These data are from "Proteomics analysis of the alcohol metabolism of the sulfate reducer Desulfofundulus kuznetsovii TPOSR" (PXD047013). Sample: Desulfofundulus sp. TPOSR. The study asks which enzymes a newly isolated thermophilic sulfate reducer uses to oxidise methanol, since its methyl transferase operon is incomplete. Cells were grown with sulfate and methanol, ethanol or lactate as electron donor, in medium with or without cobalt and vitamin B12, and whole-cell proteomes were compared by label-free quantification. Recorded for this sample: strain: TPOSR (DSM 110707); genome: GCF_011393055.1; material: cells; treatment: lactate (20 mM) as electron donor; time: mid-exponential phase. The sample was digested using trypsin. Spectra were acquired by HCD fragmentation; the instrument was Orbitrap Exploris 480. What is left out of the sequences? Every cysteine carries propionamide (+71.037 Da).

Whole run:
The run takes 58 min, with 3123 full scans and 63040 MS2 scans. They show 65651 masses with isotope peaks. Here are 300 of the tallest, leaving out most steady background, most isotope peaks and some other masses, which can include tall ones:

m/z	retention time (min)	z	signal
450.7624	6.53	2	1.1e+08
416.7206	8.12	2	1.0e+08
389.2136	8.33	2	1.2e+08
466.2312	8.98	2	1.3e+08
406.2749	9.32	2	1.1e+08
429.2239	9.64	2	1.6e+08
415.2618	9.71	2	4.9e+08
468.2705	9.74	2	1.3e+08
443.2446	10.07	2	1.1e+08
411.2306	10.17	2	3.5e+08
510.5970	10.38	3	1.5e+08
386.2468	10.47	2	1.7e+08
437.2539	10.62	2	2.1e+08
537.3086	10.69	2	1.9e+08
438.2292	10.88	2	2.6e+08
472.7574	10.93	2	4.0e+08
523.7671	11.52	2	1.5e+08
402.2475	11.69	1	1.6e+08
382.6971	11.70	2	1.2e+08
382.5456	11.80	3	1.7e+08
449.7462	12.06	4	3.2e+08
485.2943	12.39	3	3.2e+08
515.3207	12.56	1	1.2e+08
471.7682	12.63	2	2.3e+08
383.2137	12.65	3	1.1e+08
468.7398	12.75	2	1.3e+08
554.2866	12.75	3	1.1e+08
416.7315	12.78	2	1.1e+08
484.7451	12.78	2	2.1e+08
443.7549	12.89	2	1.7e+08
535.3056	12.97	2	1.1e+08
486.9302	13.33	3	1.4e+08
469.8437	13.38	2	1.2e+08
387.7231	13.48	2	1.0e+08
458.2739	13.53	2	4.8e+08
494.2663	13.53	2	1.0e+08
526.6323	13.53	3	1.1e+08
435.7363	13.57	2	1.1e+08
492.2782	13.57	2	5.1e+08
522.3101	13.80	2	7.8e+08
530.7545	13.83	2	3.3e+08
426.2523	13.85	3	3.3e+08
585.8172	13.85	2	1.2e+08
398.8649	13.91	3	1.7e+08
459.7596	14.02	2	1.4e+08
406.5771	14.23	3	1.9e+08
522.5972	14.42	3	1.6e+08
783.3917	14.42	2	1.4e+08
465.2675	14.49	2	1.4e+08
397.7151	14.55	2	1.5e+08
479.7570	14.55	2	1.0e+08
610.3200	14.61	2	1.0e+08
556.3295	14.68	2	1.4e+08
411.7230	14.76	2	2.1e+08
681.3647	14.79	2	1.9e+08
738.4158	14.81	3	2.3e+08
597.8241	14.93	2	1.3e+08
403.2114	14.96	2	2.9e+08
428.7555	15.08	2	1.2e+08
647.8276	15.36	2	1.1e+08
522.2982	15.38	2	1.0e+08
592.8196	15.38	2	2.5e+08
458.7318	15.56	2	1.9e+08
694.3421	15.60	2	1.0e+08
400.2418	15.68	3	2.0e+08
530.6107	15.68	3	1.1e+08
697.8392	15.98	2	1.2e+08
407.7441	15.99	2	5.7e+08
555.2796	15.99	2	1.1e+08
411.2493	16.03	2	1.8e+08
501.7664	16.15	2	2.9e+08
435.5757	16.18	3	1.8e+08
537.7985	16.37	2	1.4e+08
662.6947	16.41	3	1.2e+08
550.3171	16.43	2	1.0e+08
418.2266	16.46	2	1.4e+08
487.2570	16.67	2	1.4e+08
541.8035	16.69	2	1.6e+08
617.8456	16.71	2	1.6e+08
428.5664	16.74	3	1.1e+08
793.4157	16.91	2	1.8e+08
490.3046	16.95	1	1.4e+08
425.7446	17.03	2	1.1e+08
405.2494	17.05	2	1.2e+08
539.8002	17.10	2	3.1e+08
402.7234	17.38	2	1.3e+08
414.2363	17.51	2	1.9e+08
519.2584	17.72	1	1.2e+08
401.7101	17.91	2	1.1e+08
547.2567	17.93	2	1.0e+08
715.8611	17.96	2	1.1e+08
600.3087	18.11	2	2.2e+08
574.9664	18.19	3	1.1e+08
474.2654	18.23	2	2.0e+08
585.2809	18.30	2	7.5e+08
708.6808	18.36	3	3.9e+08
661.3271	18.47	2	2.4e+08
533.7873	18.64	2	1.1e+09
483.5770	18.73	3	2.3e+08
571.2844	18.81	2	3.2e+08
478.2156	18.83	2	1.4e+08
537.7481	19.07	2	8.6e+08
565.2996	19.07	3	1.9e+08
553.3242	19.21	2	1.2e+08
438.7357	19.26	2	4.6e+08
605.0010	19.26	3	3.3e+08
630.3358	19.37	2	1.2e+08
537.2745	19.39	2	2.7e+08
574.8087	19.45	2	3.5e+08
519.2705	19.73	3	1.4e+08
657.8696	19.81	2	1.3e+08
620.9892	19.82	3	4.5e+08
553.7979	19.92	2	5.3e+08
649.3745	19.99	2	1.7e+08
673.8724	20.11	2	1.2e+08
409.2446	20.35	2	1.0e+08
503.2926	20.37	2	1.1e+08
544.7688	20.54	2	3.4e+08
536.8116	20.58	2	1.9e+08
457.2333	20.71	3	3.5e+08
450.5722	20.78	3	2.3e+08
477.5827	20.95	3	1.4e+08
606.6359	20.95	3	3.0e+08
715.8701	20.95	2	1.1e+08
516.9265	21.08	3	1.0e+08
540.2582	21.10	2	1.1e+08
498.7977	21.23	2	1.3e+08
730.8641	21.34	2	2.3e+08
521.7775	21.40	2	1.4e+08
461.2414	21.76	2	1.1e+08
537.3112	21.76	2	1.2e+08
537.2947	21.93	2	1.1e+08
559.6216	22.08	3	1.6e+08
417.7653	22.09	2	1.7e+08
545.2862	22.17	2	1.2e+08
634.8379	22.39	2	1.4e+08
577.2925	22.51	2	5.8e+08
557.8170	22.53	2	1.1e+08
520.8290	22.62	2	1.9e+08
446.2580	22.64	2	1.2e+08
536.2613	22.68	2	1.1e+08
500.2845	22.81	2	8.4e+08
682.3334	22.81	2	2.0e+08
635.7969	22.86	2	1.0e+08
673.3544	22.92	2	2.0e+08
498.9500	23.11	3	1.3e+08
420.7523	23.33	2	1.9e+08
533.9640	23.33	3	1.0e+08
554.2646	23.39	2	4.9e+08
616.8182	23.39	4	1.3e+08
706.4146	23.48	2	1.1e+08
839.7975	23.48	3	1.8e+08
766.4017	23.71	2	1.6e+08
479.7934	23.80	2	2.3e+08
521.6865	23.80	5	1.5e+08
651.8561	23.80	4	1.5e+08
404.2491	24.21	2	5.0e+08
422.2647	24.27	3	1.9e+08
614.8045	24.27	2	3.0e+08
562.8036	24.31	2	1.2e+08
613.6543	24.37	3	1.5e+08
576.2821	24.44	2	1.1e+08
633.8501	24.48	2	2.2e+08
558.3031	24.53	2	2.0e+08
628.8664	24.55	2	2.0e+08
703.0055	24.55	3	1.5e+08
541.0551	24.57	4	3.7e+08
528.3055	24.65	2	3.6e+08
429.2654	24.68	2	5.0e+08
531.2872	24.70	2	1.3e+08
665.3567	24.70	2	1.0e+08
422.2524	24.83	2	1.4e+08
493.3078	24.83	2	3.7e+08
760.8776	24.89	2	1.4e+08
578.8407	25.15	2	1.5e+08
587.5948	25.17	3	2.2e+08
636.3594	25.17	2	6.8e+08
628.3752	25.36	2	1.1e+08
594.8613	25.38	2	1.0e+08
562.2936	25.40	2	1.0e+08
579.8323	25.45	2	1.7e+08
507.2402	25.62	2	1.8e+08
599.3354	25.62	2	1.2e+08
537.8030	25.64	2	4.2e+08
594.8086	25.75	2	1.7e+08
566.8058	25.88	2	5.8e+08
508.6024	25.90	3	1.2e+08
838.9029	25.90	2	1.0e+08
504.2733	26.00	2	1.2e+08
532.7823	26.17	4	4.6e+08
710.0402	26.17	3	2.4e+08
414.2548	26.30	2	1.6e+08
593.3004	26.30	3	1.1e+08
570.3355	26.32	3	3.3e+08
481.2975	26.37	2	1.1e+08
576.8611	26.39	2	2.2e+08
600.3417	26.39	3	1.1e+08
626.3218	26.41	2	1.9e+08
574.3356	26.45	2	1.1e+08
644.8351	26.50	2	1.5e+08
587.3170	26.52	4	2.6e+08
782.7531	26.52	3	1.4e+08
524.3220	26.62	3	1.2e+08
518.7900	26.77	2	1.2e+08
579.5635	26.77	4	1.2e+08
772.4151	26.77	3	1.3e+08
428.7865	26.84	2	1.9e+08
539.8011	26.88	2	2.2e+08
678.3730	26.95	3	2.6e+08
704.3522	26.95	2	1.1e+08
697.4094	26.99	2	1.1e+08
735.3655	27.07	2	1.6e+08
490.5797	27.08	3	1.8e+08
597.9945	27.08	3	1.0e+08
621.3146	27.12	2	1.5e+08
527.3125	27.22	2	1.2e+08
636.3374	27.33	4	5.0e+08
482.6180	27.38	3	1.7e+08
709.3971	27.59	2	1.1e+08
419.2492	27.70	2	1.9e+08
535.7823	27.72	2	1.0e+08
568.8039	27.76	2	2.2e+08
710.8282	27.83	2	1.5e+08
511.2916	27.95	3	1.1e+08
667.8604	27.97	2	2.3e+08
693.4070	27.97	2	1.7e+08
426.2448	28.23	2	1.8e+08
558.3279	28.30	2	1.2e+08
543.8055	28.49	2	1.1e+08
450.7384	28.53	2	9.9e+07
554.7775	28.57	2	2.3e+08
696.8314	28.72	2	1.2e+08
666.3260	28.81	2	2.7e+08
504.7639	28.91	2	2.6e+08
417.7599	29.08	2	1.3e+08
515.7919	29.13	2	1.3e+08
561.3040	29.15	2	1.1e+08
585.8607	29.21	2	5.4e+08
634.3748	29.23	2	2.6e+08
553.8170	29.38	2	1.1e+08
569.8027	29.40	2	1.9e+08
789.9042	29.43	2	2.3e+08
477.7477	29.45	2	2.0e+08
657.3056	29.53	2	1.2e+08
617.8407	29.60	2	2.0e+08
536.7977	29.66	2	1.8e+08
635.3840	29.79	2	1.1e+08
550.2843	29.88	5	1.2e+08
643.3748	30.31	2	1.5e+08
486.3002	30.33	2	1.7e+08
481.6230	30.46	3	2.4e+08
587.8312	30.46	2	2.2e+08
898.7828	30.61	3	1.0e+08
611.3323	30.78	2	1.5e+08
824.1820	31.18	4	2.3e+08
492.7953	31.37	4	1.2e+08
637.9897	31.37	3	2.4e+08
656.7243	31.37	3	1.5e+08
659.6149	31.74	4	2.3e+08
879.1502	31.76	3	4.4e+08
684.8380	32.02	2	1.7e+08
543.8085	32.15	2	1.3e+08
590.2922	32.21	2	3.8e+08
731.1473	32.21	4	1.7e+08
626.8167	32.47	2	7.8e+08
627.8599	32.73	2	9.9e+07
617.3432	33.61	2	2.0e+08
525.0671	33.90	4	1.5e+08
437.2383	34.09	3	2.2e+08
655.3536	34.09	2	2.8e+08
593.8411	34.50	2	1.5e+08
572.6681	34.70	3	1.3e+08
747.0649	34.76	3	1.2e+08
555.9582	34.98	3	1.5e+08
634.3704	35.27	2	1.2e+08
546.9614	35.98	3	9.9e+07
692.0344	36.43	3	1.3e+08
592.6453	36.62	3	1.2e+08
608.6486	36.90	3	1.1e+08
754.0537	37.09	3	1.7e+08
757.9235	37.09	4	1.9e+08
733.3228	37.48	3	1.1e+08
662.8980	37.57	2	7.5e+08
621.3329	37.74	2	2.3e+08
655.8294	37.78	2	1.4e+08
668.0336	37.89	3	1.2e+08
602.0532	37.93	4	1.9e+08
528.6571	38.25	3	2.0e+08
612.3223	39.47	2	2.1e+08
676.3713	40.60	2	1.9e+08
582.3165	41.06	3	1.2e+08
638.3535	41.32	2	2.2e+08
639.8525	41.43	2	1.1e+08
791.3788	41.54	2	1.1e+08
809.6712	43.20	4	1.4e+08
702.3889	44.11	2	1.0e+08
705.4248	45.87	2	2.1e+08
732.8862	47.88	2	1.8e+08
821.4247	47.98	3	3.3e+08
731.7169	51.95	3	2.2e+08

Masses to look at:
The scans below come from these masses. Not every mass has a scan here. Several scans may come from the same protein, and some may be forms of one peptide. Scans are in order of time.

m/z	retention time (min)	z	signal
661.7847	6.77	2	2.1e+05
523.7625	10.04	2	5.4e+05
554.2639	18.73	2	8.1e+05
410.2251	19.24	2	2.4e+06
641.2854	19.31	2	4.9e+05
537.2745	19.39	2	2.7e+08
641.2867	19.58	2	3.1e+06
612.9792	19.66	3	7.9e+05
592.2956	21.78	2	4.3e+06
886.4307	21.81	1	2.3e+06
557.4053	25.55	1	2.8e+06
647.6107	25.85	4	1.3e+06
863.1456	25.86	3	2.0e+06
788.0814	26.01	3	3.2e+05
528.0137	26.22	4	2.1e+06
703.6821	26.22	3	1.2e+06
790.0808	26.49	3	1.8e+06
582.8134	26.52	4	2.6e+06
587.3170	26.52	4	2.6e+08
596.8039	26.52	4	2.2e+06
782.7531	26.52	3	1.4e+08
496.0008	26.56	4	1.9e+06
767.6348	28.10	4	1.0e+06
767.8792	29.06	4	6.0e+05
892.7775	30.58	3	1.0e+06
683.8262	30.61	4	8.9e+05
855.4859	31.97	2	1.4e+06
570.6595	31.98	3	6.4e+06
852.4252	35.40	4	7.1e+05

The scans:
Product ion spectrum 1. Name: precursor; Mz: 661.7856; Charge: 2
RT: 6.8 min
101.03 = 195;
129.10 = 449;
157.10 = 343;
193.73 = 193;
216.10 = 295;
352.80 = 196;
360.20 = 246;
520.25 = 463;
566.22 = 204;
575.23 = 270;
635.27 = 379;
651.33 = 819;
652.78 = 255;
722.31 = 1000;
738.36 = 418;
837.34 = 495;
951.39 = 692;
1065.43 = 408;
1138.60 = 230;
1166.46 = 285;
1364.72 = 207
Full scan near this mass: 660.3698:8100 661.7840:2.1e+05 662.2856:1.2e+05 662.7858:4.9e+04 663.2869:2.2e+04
Fragment ions: 129.10 -> a2; 157.10 -> b2; 216.10 -> int. TN; 520.25 -> y5; 575.23 -> y11-17^2+; 652.78 -> precursor-18^2+; 722.31 -> y7; 837.34 -> y8; 951.39 -> y9; 1065.43 -> y10
Peptide call: GVTNNDSDGNSSR
Chance of being right: 99%
Source protein: a variant or close relative of Aldehyde:ferredoxin oxidoreductase (SAMN02745219_01163, A0A1M6EA57, Desulfofundulus thermosubterraneus)

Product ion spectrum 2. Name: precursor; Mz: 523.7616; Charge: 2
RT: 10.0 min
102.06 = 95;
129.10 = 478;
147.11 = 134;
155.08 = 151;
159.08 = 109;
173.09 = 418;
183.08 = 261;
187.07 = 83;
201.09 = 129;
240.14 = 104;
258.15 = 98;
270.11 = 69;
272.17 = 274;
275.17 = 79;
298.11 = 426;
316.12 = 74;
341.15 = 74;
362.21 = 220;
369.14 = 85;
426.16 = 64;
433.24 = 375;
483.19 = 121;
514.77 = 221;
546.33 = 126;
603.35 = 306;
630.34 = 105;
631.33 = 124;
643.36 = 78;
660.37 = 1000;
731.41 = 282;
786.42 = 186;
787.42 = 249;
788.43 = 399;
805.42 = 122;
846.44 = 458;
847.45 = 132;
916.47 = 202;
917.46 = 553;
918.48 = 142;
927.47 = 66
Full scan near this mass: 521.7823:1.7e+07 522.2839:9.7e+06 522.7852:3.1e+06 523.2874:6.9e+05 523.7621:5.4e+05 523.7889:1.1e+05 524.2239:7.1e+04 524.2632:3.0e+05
Fragment ions: 102.06 -> a1; 129.10 -> y1-18; 147.11 -> y1; 159.08 -> int. AS; 173.09 -> a2; 183.08 -> b2-18; 187.07 -> int. AN(+0.98); 201.09 -> b2; 258.15 -> y2-17; 275.17 -> y2; 298.11 -> b3-18; 316.12 -> b3; 362.21 -> y3; 369.14 -> b4-18; 426.16 -> b5-18; 433.24 -> y4; 483.19 -> b6-18; 546.33 -> y5; 603.35 -> y6; 660.37 -> y7; 731.41 -> y8; 846.44 -> y9; 917.46 -> y10
Peptide call: EAN(+0.98)AGGIASQK
Chance of being right: 99%
Source protein: Aldehyde:ferredoxin oxidoreductase (SAMN02745219_01163, A0A1M6EA57, Desulfofundulus thermosubterraneus)

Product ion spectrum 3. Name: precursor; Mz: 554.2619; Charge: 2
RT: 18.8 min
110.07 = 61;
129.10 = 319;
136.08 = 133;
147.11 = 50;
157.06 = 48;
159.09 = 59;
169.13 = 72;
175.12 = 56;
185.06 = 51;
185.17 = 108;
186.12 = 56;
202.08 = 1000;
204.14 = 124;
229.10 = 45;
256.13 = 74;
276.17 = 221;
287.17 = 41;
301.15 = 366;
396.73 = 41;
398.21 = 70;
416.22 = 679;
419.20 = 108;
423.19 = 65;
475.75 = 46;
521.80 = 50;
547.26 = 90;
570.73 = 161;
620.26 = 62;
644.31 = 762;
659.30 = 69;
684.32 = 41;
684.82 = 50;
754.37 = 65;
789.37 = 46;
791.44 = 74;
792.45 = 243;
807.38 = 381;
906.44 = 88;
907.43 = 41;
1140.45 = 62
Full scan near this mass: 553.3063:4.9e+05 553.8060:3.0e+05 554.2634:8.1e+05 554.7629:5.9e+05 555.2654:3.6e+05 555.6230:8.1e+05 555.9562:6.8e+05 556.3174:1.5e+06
Fragment ions: 129.10 -> y1-18; 136.08 -> imm. Y; 147.11 -> y1; 185.06 -> b2-17; 186.12 -> y2-18; 202.08 -> b2; 204.14 -> y2; 229.10 -> int. PM; 301.15 -> b3; 398.21 -> y4-18; 416.22 -> y4; 547.26 -> y5; 644.31 -> y6; 789.37 -> b7; 807.38 -> y7; 906.44 -> y8
Peptide call: SNVYPMPDGK
Chance of being right: 99%
Source protein: Aldehyde:ferredoxin oxidoreductase (SAMN02745219_01163, A0A1M6EA57, Desulfofundulus thermosubterraneus)

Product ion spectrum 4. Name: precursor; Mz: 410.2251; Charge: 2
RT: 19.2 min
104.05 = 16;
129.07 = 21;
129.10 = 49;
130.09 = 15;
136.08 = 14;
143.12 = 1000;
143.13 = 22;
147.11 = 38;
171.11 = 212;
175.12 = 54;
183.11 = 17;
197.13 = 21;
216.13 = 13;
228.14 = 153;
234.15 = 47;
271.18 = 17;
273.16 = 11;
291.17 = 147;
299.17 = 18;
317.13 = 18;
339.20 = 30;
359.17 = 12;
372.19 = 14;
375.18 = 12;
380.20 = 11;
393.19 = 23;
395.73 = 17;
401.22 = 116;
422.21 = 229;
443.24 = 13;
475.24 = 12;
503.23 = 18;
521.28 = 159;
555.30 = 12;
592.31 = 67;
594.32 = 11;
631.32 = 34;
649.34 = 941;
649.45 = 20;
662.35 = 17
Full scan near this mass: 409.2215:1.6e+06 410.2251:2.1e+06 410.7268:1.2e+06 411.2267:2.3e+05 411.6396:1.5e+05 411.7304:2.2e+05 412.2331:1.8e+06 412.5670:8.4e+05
Fragment ions: 104.05 -> imm. M; 129.07 -> int. GA; 129.10 -> y1-18; 130.09 -> y1-17; 143.12 -> a2; 147.11 -> y1; 171.11 -> b2; 216.13 -> y2-18; 228.14 -> b3; 234.15 -> y2; 271.18 -> a4; 273.16 -> y3-18; 291.17 -> y3; 299.17 -> b4; 359.17 -> int. GAVM; 401.22 -> precursor-18^2+; 422.21 -> y4; 521.28 -> y5; 592.31 -> y6; 631.32 -> y7-18; 649.34 -> y7
Peptide call: GLGAVMGSK
Chance of being right: 99%
Source protein: Aldehyde:ferredoxin oxidoreductase (SAMN02745219_01163, A0A1M6EA57, Desulfofundulus thermosubterraneus)

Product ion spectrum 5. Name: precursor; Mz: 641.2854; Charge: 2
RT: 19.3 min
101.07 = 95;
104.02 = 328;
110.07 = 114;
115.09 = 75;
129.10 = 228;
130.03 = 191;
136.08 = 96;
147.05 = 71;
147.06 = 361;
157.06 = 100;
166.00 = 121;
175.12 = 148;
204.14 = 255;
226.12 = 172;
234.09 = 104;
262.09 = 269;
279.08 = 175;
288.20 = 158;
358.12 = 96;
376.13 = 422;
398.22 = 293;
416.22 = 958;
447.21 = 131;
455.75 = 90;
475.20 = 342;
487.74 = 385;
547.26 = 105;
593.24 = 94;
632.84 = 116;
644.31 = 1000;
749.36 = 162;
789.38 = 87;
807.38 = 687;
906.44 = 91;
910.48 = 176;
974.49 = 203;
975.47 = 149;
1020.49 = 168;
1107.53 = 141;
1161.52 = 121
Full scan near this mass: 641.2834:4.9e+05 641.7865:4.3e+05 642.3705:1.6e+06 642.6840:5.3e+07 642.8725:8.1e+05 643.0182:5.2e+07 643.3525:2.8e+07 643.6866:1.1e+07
Relative to scan 3, the neutral mass is about 174.05 Da heavier. Shared peaks include scan 3's y2, y4, y5, y6, y7 and y8. Moved by the same mass: that scan's b2 to 376.13 (b3 here), b3 to 475.20 (b4 here).
Fragment ions: 129.10 -> y1-18; 136.08 -> imm. Y; 147.06 -> a1; 204.14 -> y2; 234.09 -> a2; 262.09 -> b2; 358.12 -> b3-18; 376.13 -> b3; 416.22 -> y4; 447.21 -> a4; 475.20 -> b4; 547.26 -> y5; 644.31 -> y6; 789.38 -> y7-18; 807.38 -> y7; 906.44 -> y8; 1020.49 -> y9; 1107.53 -> y10
Peptide call: CSNVYPMPDGK
Chance of being right: 99%
Source protein: Aldehyde:ferredoxin oxidoreductase (SAMN02745219_01163, A0A1M6EA57, Desulfofundulus thermosubterraneus)

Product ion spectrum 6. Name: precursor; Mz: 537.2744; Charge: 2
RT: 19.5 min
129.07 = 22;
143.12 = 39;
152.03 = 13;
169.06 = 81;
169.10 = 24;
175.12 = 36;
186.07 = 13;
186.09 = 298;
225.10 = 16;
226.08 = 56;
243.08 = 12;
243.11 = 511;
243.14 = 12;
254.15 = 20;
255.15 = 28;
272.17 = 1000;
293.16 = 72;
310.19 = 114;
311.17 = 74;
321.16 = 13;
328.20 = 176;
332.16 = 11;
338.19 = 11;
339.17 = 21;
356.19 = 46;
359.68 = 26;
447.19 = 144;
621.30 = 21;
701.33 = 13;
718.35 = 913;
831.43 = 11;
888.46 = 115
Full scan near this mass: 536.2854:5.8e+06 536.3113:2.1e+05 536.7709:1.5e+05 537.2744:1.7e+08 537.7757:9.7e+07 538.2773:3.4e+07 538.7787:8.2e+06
Fragment ions: 169.06 -> b2-17; 169.10 -> int. PA; 175.12 -> y1; 186.09 -> b2; 225.10 -> b3-18; 226.08 -> b3-17; 243.11 -> b3; 255.15 -> y2-17; 272.17 -> y2; 328.20 -> a4; 332.16 -> int. PAY; 338.19 -> b4-18; 339.17 -> b4-17; 356.19 -> b4; 359.68 -> y6^2+; 447.19 -> int. PAYD; 621.30 -> y5; 701.33 -> y6-17; 718.35 -> y6; 888.46 -> y8
Peptide call: GQGIPAYDPR
Chance of being right: 99%
Source protein: Aldehyde:ferredoxin oxidoreductase (SAMN02745219_01163, A0A1M6EA57, Desulfofundulus thermosubterraneus)

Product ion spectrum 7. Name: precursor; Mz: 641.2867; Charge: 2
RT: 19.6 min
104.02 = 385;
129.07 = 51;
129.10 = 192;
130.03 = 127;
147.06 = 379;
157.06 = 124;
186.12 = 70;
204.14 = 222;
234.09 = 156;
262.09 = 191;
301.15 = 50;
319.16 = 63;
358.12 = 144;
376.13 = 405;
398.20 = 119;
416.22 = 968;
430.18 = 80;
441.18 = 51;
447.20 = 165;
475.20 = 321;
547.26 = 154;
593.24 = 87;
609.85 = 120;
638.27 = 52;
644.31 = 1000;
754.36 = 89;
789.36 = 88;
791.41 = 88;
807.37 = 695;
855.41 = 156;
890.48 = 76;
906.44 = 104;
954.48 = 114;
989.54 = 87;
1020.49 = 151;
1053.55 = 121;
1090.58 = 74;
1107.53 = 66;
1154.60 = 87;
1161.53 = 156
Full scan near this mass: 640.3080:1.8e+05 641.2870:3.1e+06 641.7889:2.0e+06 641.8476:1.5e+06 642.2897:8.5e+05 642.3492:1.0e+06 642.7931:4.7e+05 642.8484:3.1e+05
The same precursor as scan 5 and at about the same time. Shared peaks include that scan's b4, y2, y4, y5, y6, y7, y8 and y9.
Fragment ions: 129.10 -> y1-18; 147.06 -> a1; 186.12 -> y2-18; 204.14 -> y2; 234.09 -> a2; 262.09 -> b2; 301.15 -> y3-18; 319.16 -> y3; 358.12 -> b3-18; 376.13 -> b3; 398.20 -> y4-18; 416.22 -> y4; 441.18 -> int. PMPD; 447.20 -> a4; 475.20 -> b4; 547.26 -> y5; 638.27 -> b5; 644.31 -> y6; 789.36 -> y7-18; 807.37 -> y7; 906.44 -> y8; 1020.49 -> y9
Peptide call: CSNVYPMPDGK
Chance of being right: 99%
Source protein: Aldehyde:ferredoxin oxidoreductase (SAMN02745219_01163, A0A1M6EA57, Desulfofundulus thermosubterraneus)
Another precursor seems to contribute: KTVVTGVEM(+15.99)FR, 2+, precursor 641.85. Ions: 754.36 -> y6; 855.41 -> y7; 1053.55 -> y9; 1154.60 -> y10

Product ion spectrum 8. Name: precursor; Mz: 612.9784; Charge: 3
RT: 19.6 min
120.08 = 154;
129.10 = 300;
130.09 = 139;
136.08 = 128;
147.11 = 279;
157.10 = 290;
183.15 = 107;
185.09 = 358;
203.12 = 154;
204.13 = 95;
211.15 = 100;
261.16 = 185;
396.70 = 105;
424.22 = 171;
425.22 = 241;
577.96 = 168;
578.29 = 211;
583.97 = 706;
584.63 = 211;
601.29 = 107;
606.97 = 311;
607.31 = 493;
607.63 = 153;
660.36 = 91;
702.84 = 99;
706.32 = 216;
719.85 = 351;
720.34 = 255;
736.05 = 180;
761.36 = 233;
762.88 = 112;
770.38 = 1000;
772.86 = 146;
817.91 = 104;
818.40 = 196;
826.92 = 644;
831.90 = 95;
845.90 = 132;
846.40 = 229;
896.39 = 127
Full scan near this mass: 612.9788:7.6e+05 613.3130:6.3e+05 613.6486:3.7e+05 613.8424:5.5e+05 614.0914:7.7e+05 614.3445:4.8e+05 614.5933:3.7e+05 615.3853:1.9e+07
Fragment ions: 129.10 -> y1-18; 130.09 -> y1-17; 147.11 -> y1; 157.10 -> a2; 183.15 -> int. PL-28; 185.09 -> b2; 211.15 -> int. PL; 583.97 -> y18^3+; 606.97 -> precursor-18^3+; 607.31 -> precursor-17^3+; 660.36 -> y7; 702.84 -> b15^2+; 719.85 -> y15^2+; 761.36 -> y16-18^2+; 770.38 -> y16^2+; 772.86 -> b17-18^2+; 817.91 -> y17-18^2+; 818.40 -> y17-17^2+; 826.92 -> y17^2+; 845.90 -> b18^2+; 846.40 -> b18^2+ 13C
Peptide call: SPLTGGIKEANAGGIASQK with a calcium ion in place of two protons (+37.947 Da); the site is not settled
Chance of being right: 40%
Close rivals: anything else (60%)
Source protein: Aldehyde:ferredoxin oxidoreductase (SAMN02745219_01163, A0A1M6EA57, Desulfofundulus thermosubterraneus), if the peptide is right

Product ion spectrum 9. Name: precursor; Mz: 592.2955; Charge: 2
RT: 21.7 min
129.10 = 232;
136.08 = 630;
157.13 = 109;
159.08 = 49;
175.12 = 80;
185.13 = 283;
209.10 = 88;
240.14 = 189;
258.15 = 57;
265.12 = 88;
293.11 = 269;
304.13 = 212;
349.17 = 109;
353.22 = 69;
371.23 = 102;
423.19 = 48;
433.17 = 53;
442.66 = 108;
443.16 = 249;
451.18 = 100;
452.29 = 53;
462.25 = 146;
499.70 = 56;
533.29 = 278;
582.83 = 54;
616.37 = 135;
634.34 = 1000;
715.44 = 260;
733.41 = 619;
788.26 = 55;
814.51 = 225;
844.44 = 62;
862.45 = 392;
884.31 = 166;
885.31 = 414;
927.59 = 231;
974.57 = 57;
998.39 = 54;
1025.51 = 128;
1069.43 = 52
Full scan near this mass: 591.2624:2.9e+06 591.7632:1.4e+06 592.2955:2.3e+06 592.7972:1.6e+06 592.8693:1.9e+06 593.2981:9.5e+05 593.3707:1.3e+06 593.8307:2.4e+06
Fragment ions: 136.08 -> imm. Y; 157.13 -> int. AI-28; 159.08 -> b2; 175.12 -> y1; 185.13 -> int. AI; 265.12 -> int. TY; 293.11 -> int. YE; 304.13 -> b3-18; 349.17 -> y2; 423.19 -> a4; 433.17 -> b4-18; 451.18 -> b4; 462.25 -> y3; 533.29 -> y4; 634.34 -> y5; 733.41 -> y6; 844.44 -> y7-18; 862.45 -> y7; 1025.51 -> y8
Peptide call: GTYEVTAICR
Chance of being right: 99%
Source protein: a variant or close relative of Aldehyde:ferredoxin oxidoreductase (SAMN02745219_01163, A0A1M6EA57, Desulfofundulus thermosubterraneus)
Another precursor seems to contribute: EKLVVVEQLK, 2+, precursor 592.87. Ions: 258.15 -> b2; 371.23 -> b3; 616.37 -> y5; 715.44 -> y6; 814.51 -> y7; 927.59 -> y8

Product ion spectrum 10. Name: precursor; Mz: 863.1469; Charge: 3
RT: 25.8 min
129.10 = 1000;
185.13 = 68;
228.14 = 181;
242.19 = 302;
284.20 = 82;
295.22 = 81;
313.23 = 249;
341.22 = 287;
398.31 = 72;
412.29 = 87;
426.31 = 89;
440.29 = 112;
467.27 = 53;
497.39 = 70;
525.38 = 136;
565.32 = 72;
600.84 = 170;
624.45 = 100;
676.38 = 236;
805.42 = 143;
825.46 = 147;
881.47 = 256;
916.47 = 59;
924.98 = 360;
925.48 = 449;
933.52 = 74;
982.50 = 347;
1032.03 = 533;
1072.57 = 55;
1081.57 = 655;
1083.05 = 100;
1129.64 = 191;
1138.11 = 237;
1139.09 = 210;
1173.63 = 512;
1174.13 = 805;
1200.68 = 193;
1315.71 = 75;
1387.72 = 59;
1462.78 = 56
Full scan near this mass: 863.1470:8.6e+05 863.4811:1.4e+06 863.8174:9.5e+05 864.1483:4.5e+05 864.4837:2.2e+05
Fragment ions: 129.10 -> y1-18; 185.13 -> int. AI; 242.19 -> b2; 284.20 -> int. AIV; 295.22 -> b3-18; 313.23 -> b3; 398.31 -> a4; 412.29 -> int. KAIV; 426.31 -> b4; 467.27 -> y7^2+; 497.39 -> a5; 525.38 -> b5; 565.32 -> y9^2+; 600.84 -> y10^2+; 624.45 -> b6; 676.38 -> y5; 805.42 -> y6; 881.47 -> y15^2+; 916.47 -> y16-17^2+; 924.98 -> y16^2+; 925.48 -> y16^2+ 13C; 933.52 -> y7; 982.50 -> y17^2+; 1032.03 -> y18^2+; 1072.57 -> y19-18^2+; 1081.57 -> y19^2+; 1129.64 -> y9; 1138.11 -> y20^2+; 1173.63 -> y21^2+; 1174.13 -> y21^2+ 13C; 1200.68 -> y10; 1315.71 -> y11; 1462.78 -> y12
Peptide call: IKAIVVDSPTTFDAPVKEPERFK
Chance of being right: 99%
Source protein: Aldehyde:ferredoxin oxidoreductase (SAMN02745219_01163, A0A1M6EA57, Desulfofundulus thermosubterraneus)

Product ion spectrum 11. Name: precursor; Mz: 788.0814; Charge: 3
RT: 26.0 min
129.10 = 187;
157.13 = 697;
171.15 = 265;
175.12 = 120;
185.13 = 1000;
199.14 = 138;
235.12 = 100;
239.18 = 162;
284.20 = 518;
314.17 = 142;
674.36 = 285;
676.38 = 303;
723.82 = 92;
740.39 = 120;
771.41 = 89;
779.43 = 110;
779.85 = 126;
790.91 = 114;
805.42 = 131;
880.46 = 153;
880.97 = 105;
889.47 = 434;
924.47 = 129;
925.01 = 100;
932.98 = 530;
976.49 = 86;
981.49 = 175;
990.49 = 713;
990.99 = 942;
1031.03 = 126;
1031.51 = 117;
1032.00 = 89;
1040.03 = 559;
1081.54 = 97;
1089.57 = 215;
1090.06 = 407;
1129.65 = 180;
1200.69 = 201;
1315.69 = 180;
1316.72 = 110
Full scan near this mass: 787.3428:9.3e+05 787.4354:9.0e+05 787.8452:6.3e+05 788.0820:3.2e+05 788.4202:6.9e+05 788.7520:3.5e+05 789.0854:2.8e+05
Relative to scan 10, this peptide measures about 225.20 Da lighter. Recurring here: that scan's y5, y6, y9, y10 and y11.
Fragment ions: 129.10 -> y1-18; 157.13 -> a2; 171.15 -> int. VV-28; 185.13 -> b2; 199.14 -> int. VV; 284.20 -> b3; 314.17 -> int. VVD; 676.38 -> y5; 805.42 -> y6; 880.46 -> y15-18^2+; 889.47 -> y15^2+; 924.47 -> y16-17^2+; 932.98 -> y16^2+; 981.49 -> y17-18^2+; 990.49 -> y17^2+; 990.99 -> y17^2+ 13C; 1031.03 -> y18-18^2+; 1031.51 -> y18-17^2+; 1040.03 -> y18^2+; 1089.57 -> y19^2+; 1090.06 -> y19^2+ 13C; 1129.65 -> y9; 1200.69 -> y10; 1315.69 -> y11
Peptide call: AIVVDSP(+15.99)TTFDAPVKEPERFK
Chance of being right: 70%
Close rivals: anything else (30%)
Source protein: Aldehyde:ferredoxin oxidoreductase (SAMN02745219_01163, A0A1M6EA57, Desulfofundulus thermosubterraneus), if the peptide is right

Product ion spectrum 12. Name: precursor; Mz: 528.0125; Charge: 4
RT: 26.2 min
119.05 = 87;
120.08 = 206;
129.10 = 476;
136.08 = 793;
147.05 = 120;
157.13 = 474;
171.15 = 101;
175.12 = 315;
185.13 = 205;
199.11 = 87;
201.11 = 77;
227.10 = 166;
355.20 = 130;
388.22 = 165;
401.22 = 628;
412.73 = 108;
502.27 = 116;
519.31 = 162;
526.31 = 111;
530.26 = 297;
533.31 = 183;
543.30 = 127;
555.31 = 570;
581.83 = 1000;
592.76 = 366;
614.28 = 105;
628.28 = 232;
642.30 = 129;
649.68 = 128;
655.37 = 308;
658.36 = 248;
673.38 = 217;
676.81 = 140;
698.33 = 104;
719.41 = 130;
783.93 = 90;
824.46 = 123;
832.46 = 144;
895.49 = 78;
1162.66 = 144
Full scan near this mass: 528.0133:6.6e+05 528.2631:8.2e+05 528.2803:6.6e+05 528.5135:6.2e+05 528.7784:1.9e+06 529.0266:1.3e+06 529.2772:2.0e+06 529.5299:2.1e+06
Fragment ions: 120.08 -> imm. F; 157.13 -> a2; 175.12 -> y1; 185.13 -> b2; 201.11 -> y3^2+; 355.20 -> int. KEP; 401.22 -> y3; 530.26 -> y4; 642.30 -> y17^3+; 658.36 -> y5
Peptide call: AIVVDSPTTFDAPVKEPER, carrying a calcium ion in place of two protons (+37.947 Da) at an undetermined site
Chance of being right: 40%
Close rivals: anything else (60%)
Source protein: Aldehyde:ferredoxin oxidoreductase (SAMN02745219_01163, A0A1M6EA57, Desulfofundulus thermosubterraneus), if the peptide is right

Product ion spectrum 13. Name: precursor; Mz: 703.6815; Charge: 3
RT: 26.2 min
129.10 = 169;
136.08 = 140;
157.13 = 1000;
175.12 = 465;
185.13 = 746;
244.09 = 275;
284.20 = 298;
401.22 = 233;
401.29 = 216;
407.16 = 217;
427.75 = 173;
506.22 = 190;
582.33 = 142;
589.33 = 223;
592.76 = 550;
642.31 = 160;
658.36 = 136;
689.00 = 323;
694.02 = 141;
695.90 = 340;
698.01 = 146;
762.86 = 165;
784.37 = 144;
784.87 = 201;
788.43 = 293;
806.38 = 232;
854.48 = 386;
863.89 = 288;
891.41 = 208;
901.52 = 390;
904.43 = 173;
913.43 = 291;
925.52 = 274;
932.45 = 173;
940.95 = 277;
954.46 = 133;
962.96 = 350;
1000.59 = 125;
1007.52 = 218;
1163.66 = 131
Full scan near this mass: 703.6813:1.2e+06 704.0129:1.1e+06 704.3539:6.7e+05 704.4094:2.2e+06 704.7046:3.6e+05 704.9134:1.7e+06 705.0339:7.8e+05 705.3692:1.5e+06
Fragment ions: 157.13 -> a2; 175.12 -> y1; 185.13 -> b2; 284.20 -> b3; 401.22 -> y3; 427.75 -> y7^2+; 642.31 -> y17^3+; 658.36 -> y5; 698.01 -> precursor-17^3+; 762.86 -> y13^2+; 806.38 -> y14^2+; 854.48 -> y7; 863.89 -> y15^2+; 904.43 -> y16-18^2+; 913.43 -> y16^2+; 925.52 -> y8; 954.46 -> y17-17^2+; 962.96 -> y17^2+
Peptide call: AIVVDSPTTFDAPVKEPER, carrying a calcium ion in place of two protons (+37.947 Da) at an undetermined site
Chance of being right: 90%
Source protein: Aldehyde:ferredoxin oxidoreductase (SAMN02745219_01163, A0A1M6EA57, Desulfofundulus thermosubterraneus)

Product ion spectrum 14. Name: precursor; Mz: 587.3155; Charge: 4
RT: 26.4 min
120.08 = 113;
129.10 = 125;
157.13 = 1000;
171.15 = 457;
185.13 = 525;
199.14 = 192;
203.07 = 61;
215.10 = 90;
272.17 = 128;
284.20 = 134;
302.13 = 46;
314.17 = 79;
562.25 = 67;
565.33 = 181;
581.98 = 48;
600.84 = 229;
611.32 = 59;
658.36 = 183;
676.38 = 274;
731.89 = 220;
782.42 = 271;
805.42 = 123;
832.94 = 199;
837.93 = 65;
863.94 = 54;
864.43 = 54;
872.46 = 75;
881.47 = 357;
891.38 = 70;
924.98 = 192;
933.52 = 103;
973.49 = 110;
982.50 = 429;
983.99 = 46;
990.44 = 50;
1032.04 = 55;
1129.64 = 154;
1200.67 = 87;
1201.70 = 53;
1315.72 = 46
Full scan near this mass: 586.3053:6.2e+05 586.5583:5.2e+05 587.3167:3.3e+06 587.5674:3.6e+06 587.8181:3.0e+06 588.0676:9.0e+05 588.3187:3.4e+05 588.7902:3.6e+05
Relative to scan 10, the neutral mass is about 241.19 Da lighter. Shared peaks include that scan's y9^2+, y10, y10^2+, y11, y15^2+, y16^2+, y17^2+ and y18^2+. Shifted by that mass: scan 10's b4 to 185.13 (b2 here), b5 to 284.20 (b3 here).
Fragment ions: 120.08 -> imm. F; 129.10 -> y1-18; 157.13 -> a2; 171.15 -> int. VV-28; 185.13 -> b2; 199.14 -> int. VV; 203.07 -> int. DS; 215.10 -> int. VD; 284.20 -> b3; 302.13 -> int. VDS; 314.17 -> int. VVD; 562.25 -> int. PTTFD; 565.33 -> y9^2+; 600.84 -> y10^2+; 658.36 -> y11^2+; 676.38 -> y5; 731.89 -> y12^2+; 782.42 -> y13^2+; 805.42 -> y6; 832.94 -> y14^2+; 872.46 -> y15-18^2+; 881.47 -> y15^2+; 924.98 -> y16^2+; 933.52 -> y7; 973.49 -> y17-18^2+; 982.50 -> y17^2+; 1032.04 -> y18^2+; 1129.64 -> y9; 1200.67 -> y10; 1315.72 -> y11
Peptide call: AIVVDSPTTFDAPVKEPERFK
Chance of being right: 99%
Source protein: Aldehyde:ferredoxin oxidoreductase (SAMN02745219_01163, A0A1M6EA57, Desulfofundulus thermosubterraneus)

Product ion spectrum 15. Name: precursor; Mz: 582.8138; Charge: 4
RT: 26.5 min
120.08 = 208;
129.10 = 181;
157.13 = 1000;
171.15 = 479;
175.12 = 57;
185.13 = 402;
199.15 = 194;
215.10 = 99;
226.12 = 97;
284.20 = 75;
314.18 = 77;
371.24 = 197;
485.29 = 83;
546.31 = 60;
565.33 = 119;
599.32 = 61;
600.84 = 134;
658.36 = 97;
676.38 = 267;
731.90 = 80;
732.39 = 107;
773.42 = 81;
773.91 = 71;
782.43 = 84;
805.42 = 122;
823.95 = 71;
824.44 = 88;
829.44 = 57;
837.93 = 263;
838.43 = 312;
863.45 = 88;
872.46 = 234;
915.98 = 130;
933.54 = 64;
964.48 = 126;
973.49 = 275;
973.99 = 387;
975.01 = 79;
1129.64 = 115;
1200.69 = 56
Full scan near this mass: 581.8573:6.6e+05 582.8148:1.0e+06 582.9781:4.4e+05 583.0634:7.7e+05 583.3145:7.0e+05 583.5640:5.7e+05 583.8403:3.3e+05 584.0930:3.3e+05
Fragment ions: 120.08 -> imm. F; 129.10 -> y1-18; 157.13 -> a2; 171.15 -> int. VV-28; 185.13 -> b2; 199.15 -> int. VV; 215.10 -> int. VD; 284.20 -> b3; 314.18 -> int. VVD; 565.33 -> y9^2+; 600.84 -> y10^2+; 658.36 -> y11^2+; 676.38 -> y5; 731.90 -> y12^2+; 732.39 -> y12^2+ 13C; 773.42 -> y13^2+; 805.42 -> y6; 823.95 -> y14^2+; 863.45 -> y15-18^2+; 872.46 -> y15^2+; 915.98 -> y16^2+; 933.54 -> y7; 964.48 -> y17-18^2+; 973.49 -> y17^2+; 973.99 -> y17^2+ 13C; 1129.64 -> y9; 1200.69 -> y10
Peptide call: AIVVDSPTT(-18.01)FDAPVKEPERFK
Chance of being right: 45%
Close rivals: AIVVDSPT(-18.01)TFDAPVKEPERFK (45%)
These differ only in where the modification sits.
Source protein: Aldehyde:ferredoxin oxidoreductase (SAMN02745219_01163, A0A1M6EA57, Desulfofundulus thermosubterraneus)

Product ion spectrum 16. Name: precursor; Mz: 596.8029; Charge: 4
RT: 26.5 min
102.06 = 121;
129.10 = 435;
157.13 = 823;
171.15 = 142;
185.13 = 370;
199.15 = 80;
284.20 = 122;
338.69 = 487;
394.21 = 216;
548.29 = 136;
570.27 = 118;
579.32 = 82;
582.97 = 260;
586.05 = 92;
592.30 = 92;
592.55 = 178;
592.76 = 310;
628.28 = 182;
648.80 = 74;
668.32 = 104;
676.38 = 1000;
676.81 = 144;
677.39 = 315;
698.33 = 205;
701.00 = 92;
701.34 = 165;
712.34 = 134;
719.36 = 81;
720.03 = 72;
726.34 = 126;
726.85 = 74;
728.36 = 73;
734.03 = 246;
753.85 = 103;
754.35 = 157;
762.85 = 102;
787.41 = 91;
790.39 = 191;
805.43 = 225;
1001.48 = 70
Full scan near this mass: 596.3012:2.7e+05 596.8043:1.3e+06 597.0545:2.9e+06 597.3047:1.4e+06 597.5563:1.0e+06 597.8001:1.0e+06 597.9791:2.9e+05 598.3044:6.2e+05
Fragment ions: 102.06 -> imm. E; 129.10 -> y1-18; 157.13 -> a2; 171.15 -> int. VV-28; 185.13 -> b2; 199.15 -> int. VV; 284.20 -> b3; 338.69 -> y5^2+; 394.21 -> y6-18^2+; 592.30 -> precursor-18^4+; 592.55 -> precursor-17^4+; 676.38 -> y5; 701.00 -> y18^3+; 701.34 -> y18^3+ 13C; 734.03 -> y19^3+; 787.41 -> y6-18; 790.39 -> b15^2+; 805.43 -> y6; 1001.48 -> y17^2+
Peptide call: AIVVDSPTTFDAPVKEPERFK with a calcium ion in place of two protons (+37.947 Da); the site is not settled
Chance of being right: 40%
Close rivals: anything else (60%)
Source protein: Aldehyde:ferredoxin oxidoreductase (SAMN02745219_01163, A0A1M6EA57, Desulfofundulus thermosubterraneus), if the peptide is right

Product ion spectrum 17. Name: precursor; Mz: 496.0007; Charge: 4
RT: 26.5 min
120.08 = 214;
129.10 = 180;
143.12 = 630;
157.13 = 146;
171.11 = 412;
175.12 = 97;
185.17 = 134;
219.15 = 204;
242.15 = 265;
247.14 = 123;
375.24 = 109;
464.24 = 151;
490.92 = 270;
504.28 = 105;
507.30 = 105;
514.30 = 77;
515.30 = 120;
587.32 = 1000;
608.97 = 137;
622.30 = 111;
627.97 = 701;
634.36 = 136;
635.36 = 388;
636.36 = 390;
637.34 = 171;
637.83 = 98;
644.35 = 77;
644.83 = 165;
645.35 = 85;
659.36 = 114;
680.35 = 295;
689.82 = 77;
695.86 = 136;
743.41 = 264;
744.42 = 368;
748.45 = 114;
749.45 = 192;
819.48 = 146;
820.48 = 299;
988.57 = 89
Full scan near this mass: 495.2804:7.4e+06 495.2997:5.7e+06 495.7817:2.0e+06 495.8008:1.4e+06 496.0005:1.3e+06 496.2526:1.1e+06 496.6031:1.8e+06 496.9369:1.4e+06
Fragment ions: 129.10 -> a2; 175.12 -> y1; 375.24 -> y3; 464.24 -> y12^3+; 504.28 -> y4; 608.97 -> y16^3+; 627.97 -> y17^3+; 689.82 -> b13^2+; 695.86 -> y12^2+
Peptide call: VGGYVDPLKPEGQVELSR and a calcium ion in place of two protons (+37.947 Da), position not fixed by the fragments
Chance of being right: 40%
Close rivals: anything else (60%)
Source protein: a variant or close relative of Aldehyde:ferredoxin oxidoreductase (SAMN02745219_01163, A0A1M6EA57, Desulfofundulus thermosubterraneus), if the peptide is right

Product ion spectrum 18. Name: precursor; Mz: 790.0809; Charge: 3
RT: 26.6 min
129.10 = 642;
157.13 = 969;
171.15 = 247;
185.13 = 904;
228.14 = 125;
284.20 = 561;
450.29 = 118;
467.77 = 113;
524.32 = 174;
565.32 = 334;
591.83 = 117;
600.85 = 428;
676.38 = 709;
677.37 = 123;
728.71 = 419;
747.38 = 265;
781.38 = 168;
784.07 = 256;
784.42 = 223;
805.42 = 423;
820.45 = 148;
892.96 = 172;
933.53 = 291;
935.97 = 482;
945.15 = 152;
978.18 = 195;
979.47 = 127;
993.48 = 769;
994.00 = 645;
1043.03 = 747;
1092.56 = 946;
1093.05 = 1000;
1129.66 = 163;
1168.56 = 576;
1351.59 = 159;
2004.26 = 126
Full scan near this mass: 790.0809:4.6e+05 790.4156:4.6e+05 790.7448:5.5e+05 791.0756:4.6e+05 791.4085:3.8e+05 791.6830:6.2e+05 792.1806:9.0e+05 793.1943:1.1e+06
Fragment ions: 129.10 -> y1-18; 157.13 -> a2; 185.13 -> b2; 284.20 -> b3; 450.29 -> y3; 565.32 -> y9^2+; 591.83 -> y10-18^2+; 600.85 -> y10^2+; 676.38 -> y5; 728.71 -> y19^3+; 784.07 -> precursor-18^3+; 784.42 -> precursor-17^3+; 805.42 -> y6; 933.53 -> y7; 935.97 -> y16^2+; 993.48 -> y17^2+; 1043.03 -> y18^2+; 1092.56 -> y19^2+; 1129.66 -> y9; 1168.56 -> b11
Peptide call: AIVVDSPTTFDAPVKEPERFK and a sodium ion in place of a proton (+21.982 Da), position not fixed by the fragments
Chance of being right: 40%
Close rivals: anything else (60%)
Source protein: Aldehyde:ferredoxin oxidoreductase (SAMN02745219_01163, A0A1M6EA57, Desulfofundulus thermosubterraneus), if the peptide is right

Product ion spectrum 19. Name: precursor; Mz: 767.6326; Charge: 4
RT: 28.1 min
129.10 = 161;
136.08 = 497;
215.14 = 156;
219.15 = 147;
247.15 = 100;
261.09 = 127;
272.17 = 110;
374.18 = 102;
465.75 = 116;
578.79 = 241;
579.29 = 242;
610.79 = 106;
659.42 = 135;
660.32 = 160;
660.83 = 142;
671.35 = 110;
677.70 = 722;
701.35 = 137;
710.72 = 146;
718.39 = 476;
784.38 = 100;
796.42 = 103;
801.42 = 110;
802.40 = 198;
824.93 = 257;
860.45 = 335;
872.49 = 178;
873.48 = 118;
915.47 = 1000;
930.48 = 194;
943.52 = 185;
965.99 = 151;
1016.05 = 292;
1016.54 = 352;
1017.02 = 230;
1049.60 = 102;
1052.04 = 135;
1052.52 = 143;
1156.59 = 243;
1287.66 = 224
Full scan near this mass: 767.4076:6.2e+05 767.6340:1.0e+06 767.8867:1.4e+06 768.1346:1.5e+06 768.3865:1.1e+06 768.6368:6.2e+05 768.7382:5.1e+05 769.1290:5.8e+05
Fragment ions: 129.10 -> y1-18; 136.08 -> imm. Y; 610.79 -> b12-18^2+; 659.42 -> y6; 701.35 -> b7; 784.38 -> b8-18; 801.42 -> y16^2+; 802.40 -> b8; 915.47 -> y18^2+; 965.99 -> y19^2+; 1049.60 -> y10; 1052.04 -> y21^2+
Peptide call: ACKGNGVTYATTPMGADHTAGYAVTANILK
Chance of being right: 60%
Close rivals: anything else (40%)
Source protein: Aldehyde:ferredoxin oxidoreductase (SAMN02745219_01163, A0A1M6EA57, Desulfofundulus thermosubterraneus), if the peptide is right

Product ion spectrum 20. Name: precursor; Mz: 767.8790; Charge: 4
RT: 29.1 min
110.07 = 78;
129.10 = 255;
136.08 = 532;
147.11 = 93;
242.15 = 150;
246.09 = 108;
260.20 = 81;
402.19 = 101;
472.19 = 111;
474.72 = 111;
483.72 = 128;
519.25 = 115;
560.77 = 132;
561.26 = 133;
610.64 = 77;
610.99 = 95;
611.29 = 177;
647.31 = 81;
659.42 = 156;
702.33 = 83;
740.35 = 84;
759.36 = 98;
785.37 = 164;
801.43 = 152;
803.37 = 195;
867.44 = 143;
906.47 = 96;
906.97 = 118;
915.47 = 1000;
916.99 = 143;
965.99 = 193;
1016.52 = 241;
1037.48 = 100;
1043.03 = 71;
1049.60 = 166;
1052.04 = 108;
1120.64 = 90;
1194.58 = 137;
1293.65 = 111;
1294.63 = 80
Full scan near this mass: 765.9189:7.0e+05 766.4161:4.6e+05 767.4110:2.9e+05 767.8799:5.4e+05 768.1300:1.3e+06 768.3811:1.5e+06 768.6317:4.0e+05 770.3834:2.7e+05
Fragment ions: 110.07 -> imm. H; 129.10 -> y1-18; 136.08 -> imm. Y; 147.11 -> y1; 246.09 -> b2; 260.20 -> y2; 402.19 -> b8^2+; 472.19 -> int. PMGAD; 474.72 -> b9-18^2+; 483.72 -> b9^2+; 519.25 -> b10^2+; 560.77 -> b11-18^2+; 610.64 -> y18^3+; 659.42 -> y6; 702.33 -> b7; 785.37 -> b8-18; 801.43 -> y16^2+; 803.37 -> b8; 906.47 -> y18-18^2+; 906.97 -> y18-18^2+ 13C; 915.47 -> y18^2+; 965.99 -> y19^2+; 1016.52 -> y20^2+; 1037.48 -> b10; 1043.03 -> y21-18^2+; 1049.60 -> y10; 1052.04 -> y21^2+; 1120.64 -> y11
Peptide call: ACKGN(+0.98)GVTYATTPMGADHTAGYAVTANILK
Chance of being right: 85%
Close rivals: anything else (15%)
Source protein: Aldehyde:ferredoxin oxidoreductase (SAMN02745219_01163, A0A1M6EA57, Desulfofundulus thermosubterraneus)

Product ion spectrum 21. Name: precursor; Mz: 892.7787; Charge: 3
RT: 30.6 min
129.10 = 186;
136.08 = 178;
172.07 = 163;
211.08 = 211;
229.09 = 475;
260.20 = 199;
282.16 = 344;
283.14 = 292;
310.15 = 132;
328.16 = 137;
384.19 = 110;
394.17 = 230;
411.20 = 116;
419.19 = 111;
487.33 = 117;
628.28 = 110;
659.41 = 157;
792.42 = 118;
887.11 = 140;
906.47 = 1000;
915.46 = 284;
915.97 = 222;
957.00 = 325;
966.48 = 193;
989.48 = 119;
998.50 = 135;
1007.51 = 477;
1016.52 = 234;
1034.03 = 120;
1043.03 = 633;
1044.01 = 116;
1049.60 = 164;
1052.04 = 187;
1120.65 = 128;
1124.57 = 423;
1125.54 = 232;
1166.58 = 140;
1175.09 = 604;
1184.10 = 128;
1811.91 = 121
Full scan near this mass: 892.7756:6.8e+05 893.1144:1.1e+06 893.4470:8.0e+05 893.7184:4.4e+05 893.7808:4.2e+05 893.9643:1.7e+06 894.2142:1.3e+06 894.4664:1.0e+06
Fragment ions: -
Peptide call: no confident match

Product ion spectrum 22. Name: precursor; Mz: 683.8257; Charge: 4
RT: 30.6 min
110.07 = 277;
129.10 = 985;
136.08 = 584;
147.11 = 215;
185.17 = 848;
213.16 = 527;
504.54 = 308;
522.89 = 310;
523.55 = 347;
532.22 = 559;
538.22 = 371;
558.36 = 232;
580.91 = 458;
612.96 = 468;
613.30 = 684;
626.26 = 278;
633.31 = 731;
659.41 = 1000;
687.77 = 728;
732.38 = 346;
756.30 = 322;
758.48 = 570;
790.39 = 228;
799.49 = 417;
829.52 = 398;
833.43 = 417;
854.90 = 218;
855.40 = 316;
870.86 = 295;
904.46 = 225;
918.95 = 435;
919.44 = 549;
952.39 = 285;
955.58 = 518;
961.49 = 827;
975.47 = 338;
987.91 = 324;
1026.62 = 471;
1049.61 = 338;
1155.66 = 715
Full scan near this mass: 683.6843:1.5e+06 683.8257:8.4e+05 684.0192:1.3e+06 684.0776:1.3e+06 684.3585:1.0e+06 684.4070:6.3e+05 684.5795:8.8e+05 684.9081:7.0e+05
Fragment ions: 110.07 -> imm. H; 129.10 -> y1-18; 136.08 -> imm. Y; 147.11 -> y1; 558.36 -> y5; 659.41 -> y6; 756.30 -> b15^2+; 758.48 -> y7; 829.52 -> y8; 870.86 -> b18^2+; 952.39 -> b19^2+; 987.91 -> b20^2+; 1049.61 -> y10
Peptide call: GNGVTYATTPMGADHTAGYAVTANILK with a calcium ion in place of two protons (+37.947 Da); the site is not settled
Chance of being right: 40%
Close rivals: anything else (60%)
Source protein: Aldehyde:ferredoxin oxidoreductase (SAMN02745219_01163, A0A1M6EA57, Desulfofundulus thermosubterraneus), if the peptide is right

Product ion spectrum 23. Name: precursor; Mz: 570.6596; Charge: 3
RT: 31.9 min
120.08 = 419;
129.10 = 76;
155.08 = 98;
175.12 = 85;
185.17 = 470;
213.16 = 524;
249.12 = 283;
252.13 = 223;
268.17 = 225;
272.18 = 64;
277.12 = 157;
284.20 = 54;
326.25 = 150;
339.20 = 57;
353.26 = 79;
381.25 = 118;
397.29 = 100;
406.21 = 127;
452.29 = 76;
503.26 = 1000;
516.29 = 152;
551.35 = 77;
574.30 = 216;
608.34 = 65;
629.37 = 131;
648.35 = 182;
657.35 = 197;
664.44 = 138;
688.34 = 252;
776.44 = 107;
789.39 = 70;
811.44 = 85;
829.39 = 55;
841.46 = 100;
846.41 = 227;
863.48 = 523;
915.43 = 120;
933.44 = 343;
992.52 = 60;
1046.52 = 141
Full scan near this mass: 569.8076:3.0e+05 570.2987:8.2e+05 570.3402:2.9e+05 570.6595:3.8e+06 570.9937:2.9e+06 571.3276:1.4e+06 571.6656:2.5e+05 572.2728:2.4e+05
Fragment ions: 155.08 -> int. PG; 175.12 -> y1; 185.17 -> a2; 213.16 -> b2; 252.13 -> y5^2+; 268.17 -> int. PGL; 284.20 -> int. VIA; 326.25 -> b3; 339.20 -> int. IAPG; 381.25 -> int. VIAP; 397.29 -> b4; 406.21 -> y4; 503.26 -> y5; 551.35 -> b6; 574.30 -> y6; 648.35 -> y14-18^2+; 657.35 -> y14^2+; 664.44 -> b7; 688.34 -> y7; 789.39 -> y8; 846.41 -> y9; 915.43 -> y10-18; 933.44 -> y10; 1046.52 -> y11
Peptide call: LVIAPGLLSGTNAPSSGR
Chance of being right: 99%
Source protein: Aldehyde:ferredoxin oxidoreductase (SAMN02745219_01163, A0A1M6EA57, Desulfofundulus thermosubterraneus)

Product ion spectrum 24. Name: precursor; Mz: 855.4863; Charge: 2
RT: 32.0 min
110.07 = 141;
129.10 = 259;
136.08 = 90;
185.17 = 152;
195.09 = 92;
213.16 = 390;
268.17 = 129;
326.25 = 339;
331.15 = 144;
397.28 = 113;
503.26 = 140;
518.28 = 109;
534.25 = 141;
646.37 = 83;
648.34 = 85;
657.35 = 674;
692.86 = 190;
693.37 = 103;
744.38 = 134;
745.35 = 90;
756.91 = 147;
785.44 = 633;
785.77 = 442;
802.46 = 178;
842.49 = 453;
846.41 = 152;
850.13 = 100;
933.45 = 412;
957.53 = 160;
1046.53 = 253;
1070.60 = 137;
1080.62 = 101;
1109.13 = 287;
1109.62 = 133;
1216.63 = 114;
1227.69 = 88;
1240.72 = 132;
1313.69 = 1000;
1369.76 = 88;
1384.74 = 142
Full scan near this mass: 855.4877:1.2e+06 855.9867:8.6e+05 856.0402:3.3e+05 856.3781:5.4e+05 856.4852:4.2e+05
The same neutral mass as scan 23, in a different charge state and at about the same time. Shared peaks include scan 23's b2, b3, b4, y5, y9, y10, y11 and y14^2+.
Fragment ions: 185.17 -> a2; 213.16 -> b2; 268.17 -> int. PGL; 326.25 -> b3; 397.28 -> b4; 503.26 -> y5; 648.34 -> y14-18^2+; 657.35 -> y14^2+; 692.86 -> y15^2+; 846.41 -> y9; 933.45 -> y10; 1046.53 -> y11; 1216.63 -> y13; 1313.69 -> y14; 1384.74 -> y15
Peptide call: LVIAPGLLSGTNAPSSGR
Chance of being right: 90%
Source protein: Aldehyde:ferredoxin oxidoreductase (SAMN02745219_01163, A0A1M6EA57, Desulfofundulus thermosubterraneus)

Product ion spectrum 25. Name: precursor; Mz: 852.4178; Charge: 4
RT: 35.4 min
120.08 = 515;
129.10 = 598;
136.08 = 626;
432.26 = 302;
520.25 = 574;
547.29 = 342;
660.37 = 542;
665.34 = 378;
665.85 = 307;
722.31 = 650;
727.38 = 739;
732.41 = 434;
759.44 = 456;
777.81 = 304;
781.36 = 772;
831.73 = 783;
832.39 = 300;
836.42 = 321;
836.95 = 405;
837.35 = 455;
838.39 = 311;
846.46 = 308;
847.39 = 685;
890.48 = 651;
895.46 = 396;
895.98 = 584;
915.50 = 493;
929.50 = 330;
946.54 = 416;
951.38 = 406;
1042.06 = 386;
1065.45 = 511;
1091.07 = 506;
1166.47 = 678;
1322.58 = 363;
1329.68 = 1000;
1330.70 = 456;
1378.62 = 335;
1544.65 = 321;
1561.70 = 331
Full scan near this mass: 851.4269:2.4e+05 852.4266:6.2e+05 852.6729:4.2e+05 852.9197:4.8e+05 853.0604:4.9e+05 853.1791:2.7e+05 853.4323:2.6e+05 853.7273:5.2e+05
Compared with scan 1, the neutral mass is about 2084.09 Da heavier. Shared peaks include that scan's y5, y7, y8 and y9.
Fragment ions: 136.08 -> imm. Y; 520.25 -> y5; 722.31 -> y7; 727.38 -> b15-17^2+; 732.41 -> b7; 781.36 -> y16^2+; 837.35 -> y8; 929.50 -> b9-17; 946.54 -> b9; 951.38 -> y9; 1166.47 -> y11; 1322.58 -> y13; 1544.65 -> y16-17; 1561.70 -> y16
Peptide call: YGNKVAVITIGPAGEMLMPAAGVTNNDSDGNSSR
Chance of being right: 90%
Source protein: a variant or close relative of Aldehyde:ferredoxin oxidoreductase (SAMN02745219_01163, A0A1M6EA57, Desulfofundulus thermosubterraneus)

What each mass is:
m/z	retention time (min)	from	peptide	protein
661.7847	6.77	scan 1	GVTNNDSDGNSSR	a variant or close relative of Aldehyde:ferredoxin oxidoreductase (A0A1M6EA57)
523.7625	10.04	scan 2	EAN(+0.98)AGGIASQK	Aldehyde:ferredoxin oxidoreductase (A0A1M6EA57)
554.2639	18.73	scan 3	SNVYPMPDGK	Aldehyde:ferredoxin oxidoreductase (A0A1M6EA57)
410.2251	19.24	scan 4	GLGAVMGSK	Aldehyde:ferredoxin oxidoreductase (A0A1M6EA57)
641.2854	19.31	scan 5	CSNVYPMPDGK	Aldehyde:ferredoxin oxidoreductase (A0A1M6EA57)
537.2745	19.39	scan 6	GQGIPAYDPR	Aldehyde:ferredoxin oxidoreductase (A0A1M6EA57)
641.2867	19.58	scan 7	CSNVYPMPDGK	Aldehyde:ferredoxin oxidoreductase (A0A1M6EA57)
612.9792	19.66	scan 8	SPLTGGIKEANAGGIASQK with a calcium ion in place of two protons (+37.947 Da) (unlocalised) (only a guess)	Aldehyde:ferredoxin oxidoreductase (A0A1M6EA57), if the peptide is right
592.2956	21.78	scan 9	GTYEVTAICR	a variant or close relative of Aldehyde:ferredoxin oxidoreductase (A0A1M6EA57)
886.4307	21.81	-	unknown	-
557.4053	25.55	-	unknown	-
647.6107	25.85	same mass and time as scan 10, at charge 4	IKAIVVDSPTTFDAPVKEPERFK	Aldehyde:ferredoxin oxidoreductase (A0A1M6EA57)
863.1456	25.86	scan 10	IKAIVVDSPTTFDAPVKEPERFK	Aldehyde:ferredoxin oxidoreductase (A0A1M6EA57)
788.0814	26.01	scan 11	AIVVDSP(+15.99)TTFDAPVKEPERFK (uncertain)	Aldehyde:ferredoxin oxidoreductase (A0A1M6EA57), if the peptide is right
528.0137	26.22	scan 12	AIVVDSPTTFDAPVKEPER + a calcium ion in place of two protons (+37.947 Da) (site open) (only a guess)	Aldehyde:ferredoxin oxidoreductase (A0A1M6EA57), if the peptide is right
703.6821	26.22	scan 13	AIVVDSPTTFDAPVKEPER + a calcium ion in place of two protons (+37.947 Da) (site open)	Aldehyde:ferredoxin oxidoreductase (A0A1M6EA57)
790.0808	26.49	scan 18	AIVVDSPTTFDAPVKEPERFK and a sodium ion in place of a proton (+21.982 Da), position not fixed by the fragments (only a guess)	Aldehyde:ferredoxin oxidoreductase (A0A1M6EA57), if the peptide is right
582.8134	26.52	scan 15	AIVVDSPTT(-18.01)FDAPVKEPERFK (site uncertain)	Aldehyde:ferredoxin oxidoreductase (A0A1M6EA57)
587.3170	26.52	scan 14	AIVVDSPTTFDAPVKEPERFK	Aldehyde:ferredoxin oxidoreductase (A0A1M6EA57)
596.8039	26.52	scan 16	AIVVDSPTTFDAPVKEPERFK, carrying a calcium ion in place of two protons (+37.947 Da) at an undetermined site (only a guess)	Aldehyde:ferredoxin oxidoreductase (A0A1M6EA57), if the peptide is right
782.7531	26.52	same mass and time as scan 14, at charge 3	AIVVDSPTTFDAPVKEPERFK	Aldehyde:ferredoxin oxidoreductase (A0A1M6EA57)
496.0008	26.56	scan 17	VGGYVDPLKPEGQVELSR and a calcium ion in place of two protons (+37.947 Da), position not fixed by the fragments (only a guess)	a variant or close relative of Aldehyde:ferredoxin oxidoreductase (A0A1M6EA57), if the peptide is right
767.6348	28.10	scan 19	ACKGNGVTYATTPMGADHTAGYAVTANILK (uncertain)	Aldehyde:ferredoxin oxidoreductase (A0A1M6EA57), if the peptide is right
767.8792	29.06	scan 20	ACKGN(+0.98)GVTYATTPMGADHTAGYAVTANILK	Aldehyde:ferredoxin oxidoreductase (A0A1M6EA57)
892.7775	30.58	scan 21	unknown	-
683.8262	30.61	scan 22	GNGVTYATTPMGADHTAGYAVTANILK and a calcium ion in place of two protons (+37.947 Da), position not fixed by the fragments (only a guess)	Aldehyde:ferredoxin oxidoreductase (A0A1M6EA57), if the peptide is right
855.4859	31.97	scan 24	LVIAPGLLSGTNAPSSGR	Aldehyde:ferredoxin oxidoreductase (A0A1M6EA57)
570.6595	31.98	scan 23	LVIAPGLLSGTNAPSSGR	Aldehyde:ferredoxin oxidoreductase (A0A1M6EA57)
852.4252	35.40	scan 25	YGNKVAVITIGPAGEMLMPAAGVTNNDSDGNSSR	a variant or close relative of Aldehyde:ferredoxin oxidoreductase (A0A1M6EA57)

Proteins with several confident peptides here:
- Scans 1, 2, 3, 4, 5, 6, 7, 9, 10, 13, 14, 15, 20, 23, 24 and 25: 13 peptides of Aldehyde:ferredoxin oxidoreductase (SAMN02745219_01163, A0A1M6EA57, Desulfofundulus thermosubterraneus) or of its close relatives. Scans 8, 11, 12, 16, 17, 18, 19 and 22 may belong here too.